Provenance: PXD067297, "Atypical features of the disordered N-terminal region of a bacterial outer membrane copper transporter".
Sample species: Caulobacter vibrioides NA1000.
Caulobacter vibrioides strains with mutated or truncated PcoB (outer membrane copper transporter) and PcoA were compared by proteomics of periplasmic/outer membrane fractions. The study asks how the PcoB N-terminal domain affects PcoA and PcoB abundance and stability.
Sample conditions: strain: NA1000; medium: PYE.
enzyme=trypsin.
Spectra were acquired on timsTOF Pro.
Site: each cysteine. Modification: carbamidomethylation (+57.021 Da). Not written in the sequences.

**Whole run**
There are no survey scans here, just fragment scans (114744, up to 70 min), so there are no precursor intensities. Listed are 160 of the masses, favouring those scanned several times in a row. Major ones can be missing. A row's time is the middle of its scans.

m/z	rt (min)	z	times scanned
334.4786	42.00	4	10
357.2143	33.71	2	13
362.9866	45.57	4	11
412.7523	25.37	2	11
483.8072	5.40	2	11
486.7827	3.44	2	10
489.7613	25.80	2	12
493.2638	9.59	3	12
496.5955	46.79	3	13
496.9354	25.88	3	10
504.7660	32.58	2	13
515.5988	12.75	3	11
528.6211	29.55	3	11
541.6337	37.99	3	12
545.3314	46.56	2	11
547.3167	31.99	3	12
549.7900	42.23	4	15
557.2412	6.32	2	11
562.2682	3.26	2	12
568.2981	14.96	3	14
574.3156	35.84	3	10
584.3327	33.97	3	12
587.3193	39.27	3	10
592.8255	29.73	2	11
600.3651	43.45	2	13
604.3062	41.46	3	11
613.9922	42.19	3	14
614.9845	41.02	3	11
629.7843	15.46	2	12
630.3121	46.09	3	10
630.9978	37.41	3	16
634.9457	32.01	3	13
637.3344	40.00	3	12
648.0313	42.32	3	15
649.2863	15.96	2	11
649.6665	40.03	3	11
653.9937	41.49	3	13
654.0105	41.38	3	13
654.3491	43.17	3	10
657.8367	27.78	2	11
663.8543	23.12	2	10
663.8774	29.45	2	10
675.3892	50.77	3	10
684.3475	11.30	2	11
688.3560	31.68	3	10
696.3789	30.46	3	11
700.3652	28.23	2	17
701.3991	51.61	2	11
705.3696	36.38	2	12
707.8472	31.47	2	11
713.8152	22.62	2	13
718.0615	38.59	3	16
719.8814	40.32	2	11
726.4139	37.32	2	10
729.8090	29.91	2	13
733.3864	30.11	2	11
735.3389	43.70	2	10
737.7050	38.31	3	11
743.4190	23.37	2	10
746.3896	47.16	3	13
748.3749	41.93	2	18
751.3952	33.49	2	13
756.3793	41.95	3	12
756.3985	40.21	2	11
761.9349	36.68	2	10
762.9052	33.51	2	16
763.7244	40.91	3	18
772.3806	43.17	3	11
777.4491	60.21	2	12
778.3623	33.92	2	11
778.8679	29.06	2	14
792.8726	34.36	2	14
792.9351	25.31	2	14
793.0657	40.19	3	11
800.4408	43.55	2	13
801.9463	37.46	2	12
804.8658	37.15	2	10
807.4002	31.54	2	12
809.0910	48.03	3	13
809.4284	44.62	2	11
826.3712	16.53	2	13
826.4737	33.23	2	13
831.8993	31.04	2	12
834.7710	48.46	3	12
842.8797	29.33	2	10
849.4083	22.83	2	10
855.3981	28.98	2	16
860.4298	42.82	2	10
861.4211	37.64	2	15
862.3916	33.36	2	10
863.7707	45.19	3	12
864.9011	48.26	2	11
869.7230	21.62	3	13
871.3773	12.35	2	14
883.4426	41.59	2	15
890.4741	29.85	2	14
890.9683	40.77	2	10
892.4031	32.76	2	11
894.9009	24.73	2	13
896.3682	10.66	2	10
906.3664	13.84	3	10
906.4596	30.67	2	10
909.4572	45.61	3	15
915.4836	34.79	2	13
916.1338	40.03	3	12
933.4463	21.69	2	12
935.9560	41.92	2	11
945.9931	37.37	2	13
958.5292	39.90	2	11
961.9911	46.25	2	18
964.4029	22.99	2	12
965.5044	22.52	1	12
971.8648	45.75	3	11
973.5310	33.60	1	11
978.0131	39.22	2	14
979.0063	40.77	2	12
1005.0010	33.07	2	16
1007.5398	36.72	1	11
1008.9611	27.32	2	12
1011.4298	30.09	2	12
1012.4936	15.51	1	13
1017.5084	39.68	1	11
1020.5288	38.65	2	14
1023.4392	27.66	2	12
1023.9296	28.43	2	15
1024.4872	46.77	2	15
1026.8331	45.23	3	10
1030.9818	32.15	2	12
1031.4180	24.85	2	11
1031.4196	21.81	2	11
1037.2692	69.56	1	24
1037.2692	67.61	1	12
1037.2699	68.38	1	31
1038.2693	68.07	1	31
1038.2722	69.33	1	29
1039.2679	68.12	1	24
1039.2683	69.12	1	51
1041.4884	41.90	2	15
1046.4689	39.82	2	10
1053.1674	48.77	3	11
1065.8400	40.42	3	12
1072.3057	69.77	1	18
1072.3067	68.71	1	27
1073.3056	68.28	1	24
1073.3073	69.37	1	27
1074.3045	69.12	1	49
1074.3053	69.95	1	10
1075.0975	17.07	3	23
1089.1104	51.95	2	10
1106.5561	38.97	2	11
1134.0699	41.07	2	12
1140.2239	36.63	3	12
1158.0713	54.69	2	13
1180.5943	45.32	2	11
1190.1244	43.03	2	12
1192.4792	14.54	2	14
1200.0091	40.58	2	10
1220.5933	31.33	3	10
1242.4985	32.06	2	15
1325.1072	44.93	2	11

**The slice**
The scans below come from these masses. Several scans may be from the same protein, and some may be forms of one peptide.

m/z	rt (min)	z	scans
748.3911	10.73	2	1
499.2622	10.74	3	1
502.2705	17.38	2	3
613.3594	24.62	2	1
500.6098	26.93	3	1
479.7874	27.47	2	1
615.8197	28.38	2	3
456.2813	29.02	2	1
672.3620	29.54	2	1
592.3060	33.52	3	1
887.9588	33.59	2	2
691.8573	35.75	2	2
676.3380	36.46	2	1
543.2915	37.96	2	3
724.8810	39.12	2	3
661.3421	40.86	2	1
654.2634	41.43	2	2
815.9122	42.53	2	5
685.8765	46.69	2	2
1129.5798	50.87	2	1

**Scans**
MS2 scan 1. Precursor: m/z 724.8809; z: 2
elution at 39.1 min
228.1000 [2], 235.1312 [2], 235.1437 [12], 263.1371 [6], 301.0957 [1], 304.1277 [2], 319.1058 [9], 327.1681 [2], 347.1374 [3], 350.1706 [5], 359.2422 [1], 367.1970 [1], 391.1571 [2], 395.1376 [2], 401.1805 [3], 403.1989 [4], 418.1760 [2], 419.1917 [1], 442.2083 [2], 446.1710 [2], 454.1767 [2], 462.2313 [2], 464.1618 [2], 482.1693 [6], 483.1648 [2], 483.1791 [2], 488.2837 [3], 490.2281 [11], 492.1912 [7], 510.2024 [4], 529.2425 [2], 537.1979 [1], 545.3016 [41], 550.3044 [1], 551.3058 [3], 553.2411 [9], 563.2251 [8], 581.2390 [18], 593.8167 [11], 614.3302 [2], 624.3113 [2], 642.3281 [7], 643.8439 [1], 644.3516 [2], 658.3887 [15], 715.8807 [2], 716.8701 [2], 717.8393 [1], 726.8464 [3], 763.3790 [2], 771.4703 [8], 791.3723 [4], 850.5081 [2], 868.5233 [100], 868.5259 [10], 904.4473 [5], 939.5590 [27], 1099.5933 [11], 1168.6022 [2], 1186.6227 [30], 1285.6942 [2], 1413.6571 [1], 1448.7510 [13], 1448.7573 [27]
What it could be:
#1 YVSCAPLIGEAIR, 99%
From: Ribose-phosphate pyrophosphokinase (prs, B8GZV1)
Assignments: 359.2422 y3; 488.2837 y4; 545.3016 y5; 658.3887 y6; 771.4703 y7; 868.5259 y8; 939.5590 y9; 1099.5933 y10; 550.3044 y10 2+; 1186.6227 y11; 593.8167 y11 2+; 1285.6942 y12; 263.1371 b2; 350.1706 b3; 510.2024 b4; 581.2390 b5; 791.3723 b7; 850.5081 y8-H2O; 1168.6022 y11-H2O; 492.1912 b4-H2O; 563.2251 b5-H2O; 235.1437 a2; 553.2411 a5; 763.3790 a7; 715.8807 precursor-H2O 2+; 1448.7573 precursor; 301.0957 internal SCA-H2O; 319.1058 internal SCA; 347.1374 internal VSC; 418.1760 internal VSCA

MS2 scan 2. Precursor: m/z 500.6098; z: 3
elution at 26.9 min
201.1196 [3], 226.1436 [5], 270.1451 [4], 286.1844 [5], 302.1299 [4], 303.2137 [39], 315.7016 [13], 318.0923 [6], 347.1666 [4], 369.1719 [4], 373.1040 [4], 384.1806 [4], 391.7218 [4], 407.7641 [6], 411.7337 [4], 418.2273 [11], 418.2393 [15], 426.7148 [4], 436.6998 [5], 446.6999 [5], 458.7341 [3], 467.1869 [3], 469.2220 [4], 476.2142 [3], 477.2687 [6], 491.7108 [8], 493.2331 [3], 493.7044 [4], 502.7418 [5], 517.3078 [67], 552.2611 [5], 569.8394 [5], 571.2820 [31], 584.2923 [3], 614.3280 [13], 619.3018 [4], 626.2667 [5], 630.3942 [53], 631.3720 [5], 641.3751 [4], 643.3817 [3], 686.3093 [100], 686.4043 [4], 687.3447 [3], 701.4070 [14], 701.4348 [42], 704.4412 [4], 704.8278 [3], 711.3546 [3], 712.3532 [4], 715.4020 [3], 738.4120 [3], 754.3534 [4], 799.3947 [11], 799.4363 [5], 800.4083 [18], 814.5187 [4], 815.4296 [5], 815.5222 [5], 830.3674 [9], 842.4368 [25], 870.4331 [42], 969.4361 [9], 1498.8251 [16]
What it could be:
#1 RLDDADLAIVDKR, 99%
From: Ribose-phosphate pyrophosphokinase (prs, B8GZV1)
Assignments: 303.2137 y2; 418.2393 y3; 517.3078 y4; 630.3942 y5; 315.7016 y5 2+; 701.4348 y6; 814.5187 y7; 407.7641 y7 2+; 571.2820 b5; 686.3093 b6; 799.3947 b7; 870.4331 b8; 286.1844 y2-NH3; 426.7148 b8-H2O 2+; 842.4368 a8

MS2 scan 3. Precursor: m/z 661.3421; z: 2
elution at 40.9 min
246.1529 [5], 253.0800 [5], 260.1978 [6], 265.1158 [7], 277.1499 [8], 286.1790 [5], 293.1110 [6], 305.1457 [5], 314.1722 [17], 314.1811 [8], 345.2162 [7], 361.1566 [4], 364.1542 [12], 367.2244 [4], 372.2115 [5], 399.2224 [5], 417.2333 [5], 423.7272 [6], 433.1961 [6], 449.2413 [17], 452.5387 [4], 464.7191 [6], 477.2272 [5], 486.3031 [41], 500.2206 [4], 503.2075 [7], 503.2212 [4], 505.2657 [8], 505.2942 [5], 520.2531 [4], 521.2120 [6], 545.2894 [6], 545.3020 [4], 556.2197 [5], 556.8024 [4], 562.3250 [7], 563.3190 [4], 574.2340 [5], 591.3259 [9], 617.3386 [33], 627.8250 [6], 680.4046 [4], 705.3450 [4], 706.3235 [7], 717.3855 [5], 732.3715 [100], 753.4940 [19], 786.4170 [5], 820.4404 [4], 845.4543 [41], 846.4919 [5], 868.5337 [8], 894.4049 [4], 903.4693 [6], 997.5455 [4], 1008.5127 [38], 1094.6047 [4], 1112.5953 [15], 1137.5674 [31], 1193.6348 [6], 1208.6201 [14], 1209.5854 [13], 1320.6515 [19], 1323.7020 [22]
What it could be:
#1 IAEYLDMPLTR, 99%
From: Ribose-phosphate pyrophosphokinase (prs, B8GZV1)
Assignments: 486.3031 y4; 617.3386 y5; 732.3715 y6; 845.4543 y7; 1008.5127 y8; 1137.5674 y9; 1208.6201 y10; 314.1722 b3; 477.2272 b4; 705.3450 b6; 286.1790 a3; 449.2413 a4; 265.1158 internal EY-CO; 293.1110 internal EY

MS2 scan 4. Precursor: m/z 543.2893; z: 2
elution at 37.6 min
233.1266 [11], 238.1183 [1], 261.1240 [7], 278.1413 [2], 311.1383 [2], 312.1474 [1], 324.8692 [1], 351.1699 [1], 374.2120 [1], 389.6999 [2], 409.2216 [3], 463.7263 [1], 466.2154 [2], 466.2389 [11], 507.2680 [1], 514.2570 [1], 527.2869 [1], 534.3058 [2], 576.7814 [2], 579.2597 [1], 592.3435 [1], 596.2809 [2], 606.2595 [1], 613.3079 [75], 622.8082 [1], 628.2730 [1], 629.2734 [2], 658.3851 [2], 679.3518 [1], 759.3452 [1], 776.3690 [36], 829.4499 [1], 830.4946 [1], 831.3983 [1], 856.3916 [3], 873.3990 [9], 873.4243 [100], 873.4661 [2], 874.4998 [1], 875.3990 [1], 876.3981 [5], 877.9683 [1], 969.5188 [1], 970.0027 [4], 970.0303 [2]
What it could be:
#1 VIPYFGYAR, 50%
#2 VLPYFGYAR, 50%
From: Ribose-phosphate pyrophosphokinase (prs, B8GZV1)
Assignments, taking the likeliest candidate: 409.2216 y3; 466.2389 y4; 613.3079 y5; 776.3690 y6; 873.4243 y7; 596.2809 y5-NH3; 759.3452 y6-NH3; 856.3916 y7-NH3; 233.1266 internal PY-CO; 261.1240 internal PY; 311.1383 internal YF; 628.2730 internal PYFGY

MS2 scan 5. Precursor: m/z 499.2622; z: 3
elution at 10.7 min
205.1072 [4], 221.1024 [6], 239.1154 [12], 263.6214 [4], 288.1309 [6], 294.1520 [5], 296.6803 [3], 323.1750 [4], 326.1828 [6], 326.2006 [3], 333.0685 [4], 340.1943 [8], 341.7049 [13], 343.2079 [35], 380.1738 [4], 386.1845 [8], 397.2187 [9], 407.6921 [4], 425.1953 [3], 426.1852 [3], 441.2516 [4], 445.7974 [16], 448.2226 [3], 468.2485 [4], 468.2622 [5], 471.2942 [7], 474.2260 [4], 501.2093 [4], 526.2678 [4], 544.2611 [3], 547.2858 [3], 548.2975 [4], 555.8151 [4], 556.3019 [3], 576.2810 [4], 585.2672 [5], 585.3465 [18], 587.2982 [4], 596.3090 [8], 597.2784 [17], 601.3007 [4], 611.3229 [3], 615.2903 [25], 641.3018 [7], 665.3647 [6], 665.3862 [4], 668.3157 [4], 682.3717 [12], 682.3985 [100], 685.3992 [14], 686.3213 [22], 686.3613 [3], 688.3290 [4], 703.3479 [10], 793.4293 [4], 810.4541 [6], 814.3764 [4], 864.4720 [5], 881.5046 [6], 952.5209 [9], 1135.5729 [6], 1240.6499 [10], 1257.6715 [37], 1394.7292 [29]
What it could be:
#1 THFGTAAQPNKPAR, 99%
From: Endoribonuclease L-PSP (CCNA_01143, A0A0H3C8R2)
Assignments: 343.2079 y3; 585.3465 y5; 682.3985 y6; 341.7049 y6 2+; 810.4541 y7; 881.5046 y8; 441.2516 y8 2+; 952.5209 y9; 555.8151 y11 2+; 1257.6715 y12; 1394.7292 y13; 239.1154 b2; 386.1845 b3; 544.2611 b5; 615.2903 b6; 686.3213 b7; 814.3764 b8; 407.6921 b8 2+; 326.1828 y3-NH3; 665.3647 y6-NH3; 793.4293 y7-NH3; 397.2187 y7-NH3 2+; 864.4720 y8-NH3; 468.2622 y9-NH3 2+; 547.2858 y11-NH3 2+; 1240.6499 y12-NH3; 221.1024 b2-H2O; 425.1953 b4-H2O; 263.6214 b5-H2O 2+; 597.2784 b6-H2O; 668.3157 b7-H2O; 1135.5729 b11-H2O; 587.2982 a6

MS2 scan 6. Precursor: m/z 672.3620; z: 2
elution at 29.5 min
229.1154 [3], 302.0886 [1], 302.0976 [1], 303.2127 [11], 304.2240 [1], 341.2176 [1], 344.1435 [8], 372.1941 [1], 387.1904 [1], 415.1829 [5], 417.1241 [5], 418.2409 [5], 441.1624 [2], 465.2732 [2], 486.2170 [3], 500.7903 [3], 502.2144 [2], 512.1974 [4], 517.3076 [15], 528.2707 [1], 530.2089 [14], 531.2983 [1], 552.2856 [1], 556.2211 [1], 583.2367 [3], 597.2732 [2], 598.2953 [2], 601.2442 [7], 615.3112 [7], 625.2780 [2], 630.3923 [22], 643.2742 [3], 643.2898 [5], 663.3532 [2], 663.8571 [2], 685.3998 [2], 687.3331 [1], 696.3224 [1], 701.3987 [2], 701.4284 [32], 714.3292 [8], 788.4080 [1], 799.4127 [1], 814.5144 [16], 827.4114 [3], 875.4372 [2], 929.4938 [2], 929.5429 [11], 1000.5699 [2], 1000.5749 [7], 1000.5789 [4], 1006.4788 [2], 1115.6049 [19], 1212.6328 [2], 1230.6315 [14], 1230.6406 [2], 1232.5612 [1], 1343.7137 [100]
Compared with scan 2, this peptide measures about 156.10 Da lighter. Shared peaks include scan 2's y2, y3, y4, y5, y6 and y7. Shifted by that mass: that scan's b5 to 415.1829 (b4 here), b6 to 530.2089 (b5 here), b7 to 643.2898 (b6 here), b8 to 714.3292 (b7 here).
What it could be:
#1 LDDADLAIVDKR, 99%
From: Ribose-phosphate pyrophosphokinase (prs, B8GZV1)
Assignments: 303.2127 y2; 418.2409 y3; 517.3076 y4; 630.3923 y5; 701.4284 y6; 814.5144 y7; 929.5429 y8; 465.2732 y8 2+; 1000.5789 y9; 500.7903 y9 2+; 1115.6049 y10; 1230.6315 y11; 229.1154 b2; 344.1435 b3; 415.1829 b4; 530.2089 b5; 643.2898 b6; 714.3292 b7; 827.4114 b8; 1212.6328 y11-H2O; 512.1974 b5-H2O; 625.2780 b6-H2O; 696.3224 b7-H2O; 502.2144 a5; 799.4127 a8; 663.3532 precursor-H2O 2+; 1343.7137 precursor; 302.0976 internal DDA; 417.1241 internal DDAD; 663.8571 precursor-H2O 2+ 13C

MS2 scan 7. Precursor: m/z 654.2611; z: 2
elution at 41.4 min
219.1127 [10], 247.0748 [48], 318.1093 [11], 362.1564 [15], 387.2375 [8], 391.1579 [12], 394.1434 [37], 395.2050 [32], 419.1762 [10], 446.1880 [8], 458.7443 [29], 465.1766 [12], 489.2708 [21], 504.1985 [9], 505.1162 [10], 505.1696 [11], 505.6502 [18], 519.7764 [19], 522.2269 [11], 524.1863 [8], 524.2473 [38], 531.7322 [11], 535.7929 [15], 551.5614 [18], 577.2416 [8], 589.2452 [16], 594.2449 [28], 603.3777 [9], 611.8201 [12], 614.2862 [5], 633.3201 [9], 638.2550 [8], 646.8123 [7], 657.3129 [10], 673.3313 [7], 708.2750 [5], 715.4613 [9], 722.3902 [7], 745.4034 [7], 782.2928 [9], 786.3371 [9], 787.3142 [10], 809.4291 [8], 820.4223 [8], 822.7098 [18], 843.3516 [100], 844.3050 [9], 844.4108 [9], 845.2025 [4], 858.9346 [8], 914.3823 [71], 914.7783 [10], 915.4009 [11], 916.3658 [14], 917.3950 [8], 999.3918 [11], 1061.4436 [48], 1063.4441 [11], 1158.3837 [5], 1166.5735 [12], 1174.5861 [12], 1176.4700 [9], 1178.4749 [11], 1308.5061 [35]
What it could be:
#1 MDFAGMMEGYR, 99%
From: Endoribonuclease L-PSP (CCNA_01143, A0A0H3C8R2)
Assignments: 395.2050 y3; 524.2473 y4; 786.3371 y6; 843.3516 y7; 914.3823 y8; 1061.4436 y9; 1176.4700 y10; 247.0748 b2; 394.1434 b3; 465.1766 b4; 638.2550 y5-NH3; 522.2269 y9-H2O 2+; 504.1985 b5-H2O; 219.1127 internal FA; 318.1093 internal MEG

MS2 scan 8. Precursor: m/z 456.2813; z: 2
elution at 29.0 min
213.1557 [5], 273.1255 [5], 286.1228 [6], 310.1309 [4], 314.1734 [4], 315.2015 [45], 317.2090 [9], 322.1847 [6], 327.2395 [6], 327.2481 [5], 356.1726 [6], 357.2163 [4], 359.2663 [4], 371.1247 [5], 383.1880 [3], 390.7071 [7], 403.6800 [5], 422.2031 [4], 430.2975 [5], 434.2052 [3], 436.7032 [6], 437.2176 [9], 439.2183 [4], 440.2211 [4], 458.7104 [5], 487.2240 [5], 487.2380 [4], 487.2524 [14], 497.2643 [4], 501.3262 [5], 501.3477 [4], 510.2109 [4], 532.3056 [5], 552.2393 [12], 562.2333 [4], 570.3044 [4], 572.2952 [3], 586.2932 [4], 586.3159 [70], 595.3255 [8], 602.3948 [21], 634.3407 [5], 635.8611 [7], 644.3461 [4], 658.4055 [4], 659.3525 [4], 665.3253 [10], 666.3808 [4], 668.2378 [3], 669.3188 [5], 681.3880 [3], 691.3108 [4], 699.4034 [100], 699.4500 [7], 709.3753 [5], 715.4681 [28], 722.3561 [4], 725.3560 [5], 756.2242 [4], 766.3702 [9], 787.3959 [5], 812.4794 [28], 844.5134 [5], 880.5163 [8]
What it could be:
#1 VLLVGDPAK, 99%
From: Endoribonuclease L-PSP (CCNA_01143, A0A0H3C8R2)
Assignments: 315.2015 y3; 487.2524 y5; 586.3159 y6; 699.4034 y7; 812.4794 y8; 213.1557 b2; 681.3880 y7-H2O

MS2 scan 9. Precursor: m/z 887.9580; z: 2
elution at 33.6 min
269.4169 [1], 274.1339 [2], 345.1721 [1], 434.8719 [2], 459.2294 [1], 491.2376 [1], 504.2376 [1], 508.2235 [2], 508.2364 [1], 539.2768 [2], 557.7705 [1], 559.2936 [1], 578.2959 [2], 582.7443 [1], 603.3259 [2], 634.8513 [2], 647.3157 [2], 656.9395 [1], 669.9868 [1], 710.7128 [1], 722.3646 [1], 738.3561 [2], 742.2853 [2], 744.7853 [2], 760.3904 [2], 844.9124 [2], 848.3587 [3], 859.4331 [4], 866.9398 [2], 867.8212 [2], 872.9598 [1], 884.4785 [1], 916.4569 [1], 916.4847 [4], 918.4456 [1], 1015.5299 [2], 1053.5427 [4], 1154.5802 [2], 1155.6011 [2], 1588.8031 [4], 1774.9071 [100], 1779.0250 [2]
What it could be:
#1 SVSAYITHGVLSGAAADR, 99%
From: Ribose-phosphate pyrophosphokinase (prs, B8GZV1)
Assignments: 647.3157 y7; 760.3904 y8; 916.4847 y10; 1053.5427 y11; 1154.5802 y12; 1588.8031 y16; 345.1721 b4; 508.2364 b5; 722.3646 b7; 859.4331 b8; 916.4569 b9; 1015.5299 b10; 1774.9071 precursor

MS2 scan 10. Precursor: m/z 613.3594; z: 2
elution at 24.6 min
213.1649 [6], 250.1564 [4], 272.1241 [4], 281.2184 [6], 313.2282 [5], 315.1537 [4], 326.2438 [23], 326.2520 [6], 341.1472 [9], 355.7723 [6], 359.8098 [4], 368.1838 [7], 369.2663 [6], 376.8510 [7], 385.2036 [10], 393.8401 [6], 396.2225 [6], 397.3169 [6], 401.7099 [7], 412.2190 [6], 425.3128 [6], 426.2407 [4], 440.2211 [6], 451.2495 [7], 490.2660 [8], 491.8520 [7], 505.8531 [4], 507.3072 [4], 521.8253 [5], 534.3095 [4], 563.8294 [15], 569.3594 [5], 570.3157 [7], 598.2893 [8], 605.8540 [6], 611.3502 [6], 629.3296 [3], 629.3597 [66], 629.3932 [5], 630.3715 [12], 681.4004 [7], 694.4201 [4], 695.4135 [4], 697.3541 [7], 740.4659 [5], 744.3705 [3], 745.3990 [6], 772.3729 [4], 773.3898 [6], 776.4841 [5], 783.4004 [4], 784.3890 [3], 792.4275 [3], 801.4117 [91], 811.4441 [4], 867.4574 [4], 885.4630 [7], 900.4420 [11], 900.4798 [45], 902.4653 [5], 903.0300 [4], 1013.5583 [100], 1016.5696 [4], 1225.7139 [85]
Against scan 8, the neutral mass is about 314.16 Da heavier. Moved by the same mass: scan 8's y3 to 629.3597 (y6 here), y5 to 801.4117 (y8 here), y6 to 900.4798 (y9 here), y7 to 1013.5583 (y10 here).
What it could be:
#1 VLLVGDPAKEGK, 99%
From: Endoribonuclease L-PSP (CCNA_01143, A0A0H3C8R2)
Assignments: 629.3597 y6; 801.4117 y8; 900.4798 y9; 1013.5583 y10; 563.8294 y11 2+; 326.2438 b3; 425.3128 b4; 694.4201 b7; 611.3502 y6-H2O; 783.4004 y8-H2O; 784.3890 y8-NH3; 397.3169 a4; 1225.7139 precursor; 272.1241 internal VGD; 341.1472 internal GDPA; 412.2190 internal DPAK

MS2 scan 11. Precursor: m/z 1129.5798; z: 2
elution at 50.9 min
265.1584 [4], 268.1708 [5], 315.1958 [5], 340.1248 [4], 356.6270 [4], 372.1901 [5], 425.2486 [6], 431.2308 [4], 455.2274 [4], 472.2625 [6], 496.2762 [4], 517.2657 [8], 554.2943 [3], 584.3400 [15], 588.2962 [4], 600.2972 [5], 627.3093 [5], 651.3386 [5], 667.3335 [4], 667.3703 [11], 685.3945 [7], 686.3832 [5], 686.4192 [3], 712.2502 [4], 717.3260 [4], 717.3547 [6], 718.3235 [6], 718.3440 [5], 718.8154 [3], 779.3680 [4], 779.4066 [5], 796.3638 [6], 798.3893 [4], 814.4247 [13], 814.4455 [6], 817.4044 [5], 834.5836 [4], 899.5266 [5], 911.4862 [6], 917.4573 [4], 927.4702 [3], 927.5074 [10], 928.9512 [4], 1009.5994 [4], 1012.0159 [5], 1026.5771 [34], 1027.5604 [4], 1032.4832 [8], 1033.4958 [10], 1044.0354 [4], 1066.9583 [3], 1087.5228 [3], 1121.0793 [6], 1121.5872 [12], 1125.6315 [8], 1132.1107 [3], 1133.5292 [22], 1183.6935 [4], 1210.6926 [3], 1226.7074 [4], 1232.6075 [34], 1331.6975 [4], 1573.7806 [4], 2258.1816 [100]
What it could be:
#1 VANSVLTELVVTDSIEASDPAK, 90%
From: Ribose-phosphate pyrophosphokinase (prs, B8GZV1)
Assignments: 517.2657 y5; 588.2962 y6; 717.3547 y7; 917.4573 y9; 1032.4832 y10; 1133.5292 y11; 1232.6075 y12; 1573.7806 y15; 372.1901 b4; 584.3400 b6; 685.3945 b7; 814.4247 b8; 927.5074 b9; 1026.5771 b10; 1125.6315 b11; 1226.7074 b12; 667.3703 b7-H2O; 1121.0793 precursor-NH3 2+; 2258.1816 precursor; 1121.5872 precursor-NH3 2+ 13C

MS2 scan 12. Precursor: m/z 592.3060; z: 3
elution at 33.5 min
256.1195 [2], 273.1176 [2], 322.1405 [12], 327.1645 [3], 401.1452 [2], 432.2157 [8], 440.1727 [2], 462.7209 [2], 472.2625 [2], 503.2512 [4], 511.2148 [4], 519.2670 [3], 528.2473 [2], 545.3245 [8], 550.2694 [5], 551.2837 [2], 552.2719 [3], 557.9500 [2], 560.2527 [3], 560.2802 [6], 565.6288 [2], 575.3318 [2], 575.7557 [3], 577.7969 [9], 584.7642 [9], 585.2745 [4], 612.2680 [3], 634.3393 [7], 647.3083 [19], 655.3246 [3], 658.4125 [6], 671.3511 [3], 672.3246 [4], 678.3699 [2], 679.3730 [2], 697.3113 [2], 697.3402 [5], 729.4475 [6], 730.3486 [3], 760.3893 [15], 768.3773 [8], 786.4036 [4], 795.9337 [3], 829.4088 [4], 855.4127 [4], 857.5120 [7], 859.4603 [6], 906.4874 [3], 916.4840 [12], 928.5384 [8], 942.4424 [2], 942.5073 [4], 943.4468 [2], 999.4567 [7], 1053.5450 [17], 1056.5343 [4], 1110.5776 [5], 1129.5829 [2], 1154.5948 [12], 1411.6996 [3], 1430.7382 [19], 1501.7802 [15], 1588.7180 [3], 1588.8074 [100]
Same neutral mass as scan 9, at another charge and at about the same time. Shared peaks include that scan's y7, y8, y10, y11, y12 and y16.
What it could be:
#1 SVSAYITHGVLSGAAADR, 99%
From: Ribose-phosphate pyrophosphokinase (prs, B8GZV1)
Assignments: 432.2157 y4; 503.2512 y5; 560.2802 y6; 647.3083 y7; 760.3893 y8; 859.4603 y9; 916.4840 y10; 1053.5450 y11; 1154.5948 y12; 577.7969 y12 2+; 634.3393 y13 2+; 1430.7382 y14; 1501.7802 y15; 1588.8074 y16; 273.1176 y2-NH3; 786.4036 y16-NH3 2+; 327.1645 b4-H2O; 1110.5776 b11-H2O; 322.1405 internal SAY
Further peaks fit a co-eluting peptide: WGSSAFNNFR (2+, m/z 593.27): 550.2694 y4; 697.3402 y5; 768.3773 y6; 855.4127 y7; 942.4424 y8; 999.4567 y9

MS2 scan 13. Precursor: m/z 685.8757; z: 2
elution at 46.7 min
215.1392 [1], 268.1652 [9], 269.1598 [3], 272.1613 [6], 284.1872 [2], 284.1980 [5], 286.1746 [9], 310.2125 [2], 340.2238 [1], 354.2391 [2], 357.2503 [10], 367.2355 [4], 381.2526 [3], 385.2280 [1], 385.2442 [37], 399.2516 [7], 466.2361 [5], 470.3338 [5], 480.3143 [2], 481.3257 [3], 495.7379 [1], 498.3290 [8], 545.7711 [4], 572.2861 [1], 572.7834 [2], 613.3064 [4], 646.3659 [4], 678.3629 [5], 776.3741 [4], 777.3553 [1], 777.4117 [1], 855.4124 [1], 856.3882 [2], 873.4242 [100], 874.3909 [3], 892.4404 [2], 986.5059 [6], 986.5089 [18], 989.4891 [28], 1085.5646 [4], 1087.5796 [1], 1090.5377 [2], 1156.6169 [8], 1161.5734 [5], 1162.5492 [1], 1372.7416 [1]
What it could be:
#1 ITAVIPYFGYAR, 50%
#2 ITAVLPYFGYAR, 50%
From: Ribose-phosphate pyrophosphokinase (prs, B8GZV1)
Assignments, taking the likeliest candidate: 466.2361 y4; 613.3064 y5; 776.3741 y6; 873.4242 y7; 986.5089 y8; 1085.5646 y9; 1156.6169 y10; 215.1392 b2; 286.1746 b3; 385.2442 b4; 498.3290 b5; 856.3882 y7-NH3; 268.1652 b3-H2O; 367.2355 b4-H2O; 480.3143 b5-H2O; 357.2503 a4; 470.3338 a5; 272.1613 internal TAV; 284.1980 internal AVI; 310.2125 internal VIP

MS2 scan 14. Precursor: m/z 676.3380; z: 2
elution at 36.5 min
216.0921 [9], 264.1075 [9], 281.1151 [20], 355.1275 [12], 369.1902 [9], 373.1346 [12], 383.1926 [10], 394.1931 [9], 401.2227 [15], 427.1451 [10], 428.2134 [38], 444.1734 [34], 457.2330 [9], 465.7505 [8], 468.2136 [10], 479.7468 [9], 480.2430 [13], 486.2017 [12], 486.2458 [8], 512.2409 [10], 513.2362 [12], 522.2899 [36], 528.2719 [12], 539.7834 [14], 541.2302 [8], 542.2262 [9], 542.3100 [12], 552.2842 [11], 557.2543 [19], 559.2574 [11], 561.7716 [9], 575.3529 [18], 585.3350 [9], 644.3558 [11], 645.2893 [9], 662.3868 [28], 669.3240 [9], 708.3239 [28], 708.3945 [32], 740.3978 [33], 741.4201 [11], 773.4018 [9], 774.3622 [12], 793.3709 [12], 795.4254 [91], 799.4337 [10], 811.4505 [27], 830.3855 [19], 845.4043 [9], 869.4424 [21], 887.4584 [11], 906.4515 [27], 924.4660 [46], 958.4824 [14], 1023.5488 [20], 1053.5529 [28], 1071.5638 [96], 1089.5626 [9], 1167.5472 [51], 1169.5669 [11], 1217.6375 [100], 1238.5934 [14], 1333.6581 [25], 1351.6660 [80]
What it could be:
#1 IANEESVSKLFD, 98%
From: Ribose-phosphate pyrophosphokinase (prs, B8GZV1)
Assignments: 281.1151 y2; 394.1931 y3; 522.2899 y4; 708.3945 y6; 795.4254 y7; 924.4660 y8; 1167.5472 y10; 1238.5934 y11; 428.2134 b4; 557.2543 b5; 830.3855 b8; 958.4824 b9; 479.7468 b9 2+; 1071.5638 b10; 906.4515 y8-H2O; 1053.5529 b10-H2O; 1351.6660 precursor; 373.1346 internal NEE; 444.1734 internal ANEE

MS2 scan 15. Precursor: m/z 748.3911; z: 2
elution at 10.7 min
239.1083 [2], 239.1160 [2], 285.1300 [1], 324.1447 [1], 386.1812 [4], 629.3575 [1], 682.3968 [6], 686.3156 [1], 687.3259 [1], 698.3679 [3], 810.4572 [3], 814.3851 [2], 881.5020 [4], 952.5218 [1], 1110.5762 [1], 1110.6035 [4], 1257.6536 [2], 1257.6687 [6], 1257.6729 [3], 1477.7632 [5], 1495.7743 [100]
The same neutral mass as scan 5, at another charge and at about the same time. The peaks in common include that scan's b3, b7, b8, y6, y7, y8, y9 and y12.
What it could be:
#1 THFGTAAQPNKPAR, 90%
From: Endoribonuclease L-PSP (CCNA_01143, A0A0H3C8R2)
Assignments: 682.3968 y6; 810.4572 y7; 881.5020 y8; 952.5218 y9; 1110.6035 y11; 1257.6687 y12; 239.1160 b2; 386.1812 b3; 686.3156 b7; 814.3851 b8; 1495.7743 precursor

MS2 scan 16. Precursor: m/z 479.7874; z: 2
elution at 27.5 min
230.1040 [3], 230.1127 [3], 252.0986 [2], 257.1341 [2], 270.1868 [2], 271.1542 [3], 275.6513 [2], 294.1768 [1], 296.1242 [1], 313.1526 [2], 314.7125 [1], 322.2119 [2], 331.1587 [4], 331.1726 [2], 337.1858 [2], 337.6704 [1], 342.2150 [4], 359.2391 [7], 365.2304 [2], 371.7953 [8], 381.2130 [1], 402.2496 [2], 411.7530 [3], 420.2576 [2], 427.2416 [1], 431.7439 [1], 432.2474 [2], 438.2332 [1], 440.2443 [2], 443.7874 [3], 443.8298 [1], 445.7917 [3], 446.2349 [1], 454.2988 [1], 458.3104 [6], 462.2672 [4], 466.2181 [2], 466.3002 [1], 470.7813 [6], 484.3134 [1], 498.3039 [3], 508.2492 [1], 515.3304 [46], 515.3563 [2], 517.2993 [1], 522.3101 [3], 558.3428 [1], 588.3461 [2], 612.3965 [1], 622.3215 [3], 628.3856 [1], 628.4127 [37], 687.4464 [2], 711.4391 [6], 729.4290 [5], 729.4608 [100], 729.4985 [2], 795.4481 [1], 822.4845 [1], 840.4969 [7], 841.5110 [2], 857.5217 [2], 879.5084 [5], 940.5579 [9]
What it could be:
#1 TQTLGVLAR, 99%
From: Endoribonuclease L-PSP (CCNA_01143, A0A0H3C8R2)
Assignments: 359.2391 y3; 458.3104 y4; 515.3304 y5; 628.4127 y6; 314.7125 y6 2+; 729.4608 y7; 365.2304 y7 2+; 857.5217 y8; 230.1127 b2; 331.1587 b3; 342.2150 y3-NH3; 498.3039 y5-NH3; 711.4391 y7-H2O; 840.4969 y8-NH3; 420.2576 y8-H2O 2+; 313.1526 b3-H2O; 470.7813 precursor-H2O 2+

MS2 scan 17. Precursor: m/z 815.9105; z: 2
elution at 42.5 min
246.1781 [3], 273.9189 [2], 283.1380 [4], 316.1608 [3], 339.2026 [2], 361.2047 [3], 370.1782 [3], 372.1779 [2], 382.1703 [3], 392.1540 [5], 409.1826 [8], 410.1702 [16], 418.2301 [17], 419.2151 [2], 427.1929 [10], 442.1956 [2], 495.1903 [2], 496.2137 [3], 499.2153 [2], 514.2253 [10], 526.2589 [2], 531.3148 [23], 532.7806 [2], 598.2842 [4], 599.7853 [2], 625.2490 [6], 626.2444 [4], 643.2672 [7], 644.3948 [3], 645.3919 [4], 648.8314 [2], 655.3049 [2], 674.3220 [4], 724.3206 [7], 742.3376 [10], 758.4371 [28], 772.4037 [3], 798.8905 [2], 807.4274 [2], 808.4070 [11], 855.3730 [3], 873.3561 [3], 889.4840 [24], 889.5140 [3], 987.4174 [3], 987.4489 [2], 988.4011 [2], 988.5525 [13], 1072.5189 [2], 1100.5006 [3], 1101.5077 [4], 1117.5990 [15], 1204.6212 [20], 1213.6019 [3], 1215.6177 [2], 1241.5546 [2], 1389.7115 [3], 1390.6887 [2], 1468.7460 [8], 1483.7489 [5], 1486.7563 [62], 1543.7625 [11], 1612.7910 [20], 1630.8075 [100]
What it could be:
#1 SGPGQSEVMNIIGDVK, 99%
From: Ribose-phosphate pyrophosphokinase (prs, B8GZV1)
Assignments: 246.1781 y2; 361.2047 y3; 418.2301 y4; 531.3148 y5; 644.3948 y6; 758.4371 y7; 889.4840 y8; 988.5525 y9; 1117.5990 y10; 1204.6212 y11; 1389.7115 y13; 1486.7563 y14; 1543.7625 y15; 772.4037 y15 2+; 427.1929 b5; 514.2253 b6; 643.2672 b7; 742.3376 b8; 987.4174 b10; 1100.5006 b11; 1213.6019 b12; 1468.7460 y14-H2O; 409.1826 b5-H2O; 410.1702 b5-NH3; 496.2137 b6-H2O; 625.2490 b7-H2O; 626.2444 b7-NH3; 724.3206 b8-H2O; 855.3730 b9-H2O; 1630.8075 precursor; 283.1380 internal PGQ; 499.2153 internal PGQSE; 598.2842 internal PGQSEV

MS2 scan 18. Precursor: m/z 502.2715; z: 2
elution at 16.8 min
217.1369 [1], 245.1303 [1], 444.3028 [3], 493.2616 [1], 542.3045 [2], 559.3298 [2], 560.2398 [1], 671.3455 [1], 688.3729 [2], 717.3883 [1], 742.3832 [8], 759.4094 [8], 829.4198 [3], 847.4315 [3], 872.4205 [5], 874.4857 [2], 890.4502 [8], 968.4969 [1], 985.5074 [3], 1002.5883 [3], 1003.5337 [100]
What it could be:
#1 LMAEDIRR, 99%
From: Ribose-phosphate pyrophosphokinase (prs, B8GZV1)
Assignments: 444.3028 y3; 559.3298 y4; 688.3729 y5; 759.4094 y6; 890.4502 y7; 245.1303 b2; 560.2398 b5; 829.4198 b7; 542.3045 y4-NH3; 671.3455 y5-NH3; 742.3832 y6-NH3; 217.1369 a2; 493.2616 precursor-H2O 2+; 1003.5337 precursor

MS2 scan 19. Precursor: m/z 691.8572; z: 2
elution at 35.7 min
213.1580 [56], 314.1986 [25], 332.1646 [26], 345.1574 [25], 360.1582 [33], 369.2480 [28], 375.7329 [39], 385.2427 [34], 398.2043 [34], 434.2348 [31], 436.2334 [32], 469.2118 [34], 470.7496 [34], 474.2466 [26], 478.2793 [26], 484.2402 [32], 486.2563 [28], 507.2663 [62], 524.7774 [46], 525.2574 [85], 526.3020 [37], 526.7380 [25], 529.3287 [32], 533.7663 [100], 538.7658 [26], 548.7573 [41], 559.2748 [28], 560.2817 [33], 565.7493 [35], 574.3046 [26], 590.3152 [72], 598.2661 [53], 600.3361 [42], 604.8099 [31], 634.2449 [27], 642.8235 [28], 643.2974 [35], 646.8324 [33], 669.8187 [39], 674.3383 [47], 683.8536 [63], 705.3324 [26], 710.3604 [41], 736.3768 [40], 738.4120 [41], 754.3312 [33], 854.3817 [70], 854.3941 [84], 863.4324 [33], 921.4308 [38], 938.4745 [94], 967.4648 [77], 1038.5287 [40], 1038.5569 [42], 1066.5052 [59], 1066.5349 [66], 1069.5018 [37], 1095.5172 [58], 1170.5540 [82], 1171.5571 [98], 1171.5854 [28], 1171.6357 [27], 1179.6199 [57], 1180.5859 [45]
What it could be:
#1 VLTMDLHAGQIQG, 99%
From: Ribose-phosphate pyrophosphokinase (prs, B8GZV1)
Assignments: 710.3604 y7; 1069.5018 y10; 1170.5540 y11; 213.1580 b2; 560.2817 b5; 938.4745 b9; 1066.5349 b10; 533.7663 b10 2+; 1179.6199 b11; 590.3152 b11 2+; 921.4308 y9-NH3; 526.7380 y10-NH3 2+; 863.4324 b8-H2O; 525.2574 b10-NH3 2+; 360.1582 internal MDL; 1171.5571 y11 13C

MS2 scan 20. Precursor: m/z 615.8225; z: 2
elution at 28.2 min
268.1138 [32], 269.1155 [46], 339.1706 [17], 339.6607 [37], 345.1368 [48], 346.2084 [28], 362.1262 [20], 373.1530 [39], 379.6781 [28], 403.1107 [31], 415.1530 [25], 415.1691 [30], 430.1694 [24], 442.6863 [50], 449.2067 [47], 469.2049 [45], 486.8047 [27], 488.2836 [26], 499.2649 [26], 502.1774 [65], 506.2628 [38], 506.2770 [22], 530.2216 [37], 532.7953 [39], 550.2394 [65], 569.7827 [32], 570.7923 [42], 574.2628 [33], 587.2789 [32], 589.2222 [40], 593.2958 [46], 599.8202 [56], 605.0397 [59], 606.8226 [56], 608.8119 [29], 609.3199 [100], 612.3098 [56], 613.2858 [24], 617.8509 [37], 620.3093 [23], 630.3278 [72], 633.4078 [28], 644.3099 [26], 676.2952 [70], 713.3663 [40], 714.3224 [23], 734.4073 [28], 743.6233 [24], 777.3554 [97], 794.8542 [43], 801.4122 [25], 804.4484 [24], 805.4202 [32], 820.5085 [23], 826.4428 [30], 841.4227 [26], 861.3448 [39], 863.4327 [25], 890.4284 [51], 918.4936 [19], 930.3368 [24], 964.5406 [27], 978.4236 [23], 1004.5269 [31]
What it could be: not identified

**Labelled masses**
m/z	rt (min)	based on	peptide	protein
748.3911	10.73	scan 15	THFGTAAQPNKPAR	Endoribonuclease L-PSP (A0A0H3C8R2)
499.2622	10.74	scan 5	THFGTAAQPNKPAR	Endoribonuclease L-PSP (A0A0H3C8R2)
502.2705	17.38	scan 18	LMAEDIRR	prs
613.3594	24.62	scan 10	VLLVGDPAKEGK	Endoribonuclease L-PSP (A0A0H3C8R2)
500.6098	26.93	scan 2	RLDDADLAIVDKR	prs
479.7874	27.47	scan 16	TQTLGVLAR	Endoribonuclease L-PSP (A0A0H3C8R2)
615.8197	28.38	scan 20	unknown	-
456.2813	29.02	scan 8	VLLVGDPAK	Endoribonuclease L-PSP (A0A0H3C8R2)
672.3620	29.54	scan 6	LDDADLAIVDKR	prs
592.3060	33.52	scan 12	SVSAYITHGVLSGAAADR	prs
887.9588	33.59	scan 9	SVSAYITHGVLSGAAADR	prs
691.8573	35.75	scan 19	VLTMDLHAGQIQG	prs
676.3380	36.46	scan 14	IANEESVSKLFD	prs
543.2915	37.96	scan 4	VIPYFGYAR (I or L uncertain)	prs
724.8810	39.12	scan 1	YVSCAPLIGEAIR	prs
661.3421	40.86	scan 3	IAEYLDMPLTR	prs
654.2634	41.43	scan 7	MDFAGMMEGYR	Endoribonuclease L-PSP (A0A0H3C8R2)
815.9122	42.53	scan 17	SGPGQSEVMNIIGDVK	prs
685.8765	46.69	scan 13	ITAVIPYFGYAR (I or L uncertain)	prs
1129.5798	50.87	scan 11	VANSVLTELVVTDSIEASDPAK	prs

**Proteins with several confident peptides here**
- Scans 1, 2, 3, 4, 6, 9, 11, 12, 13, 14, 17, 18 and 19: 12 peptides of Ribose-phosphate pyrophosphokinase (prs, B8GZV1). These scans cover residues 16-26, 82-93, 121-133, 147-154, 181-193, 195-210, 241-280, 287-299 and 301-312 of its 312 residues.
- Scans 5, 7, 8, 10, 15 and 16: 5 peptides of Endoribonuclease L-PSP (CCNA_01143, A0A0H3C8R2). These scans cover residues 71-79 and 99-135 of its 160 residues.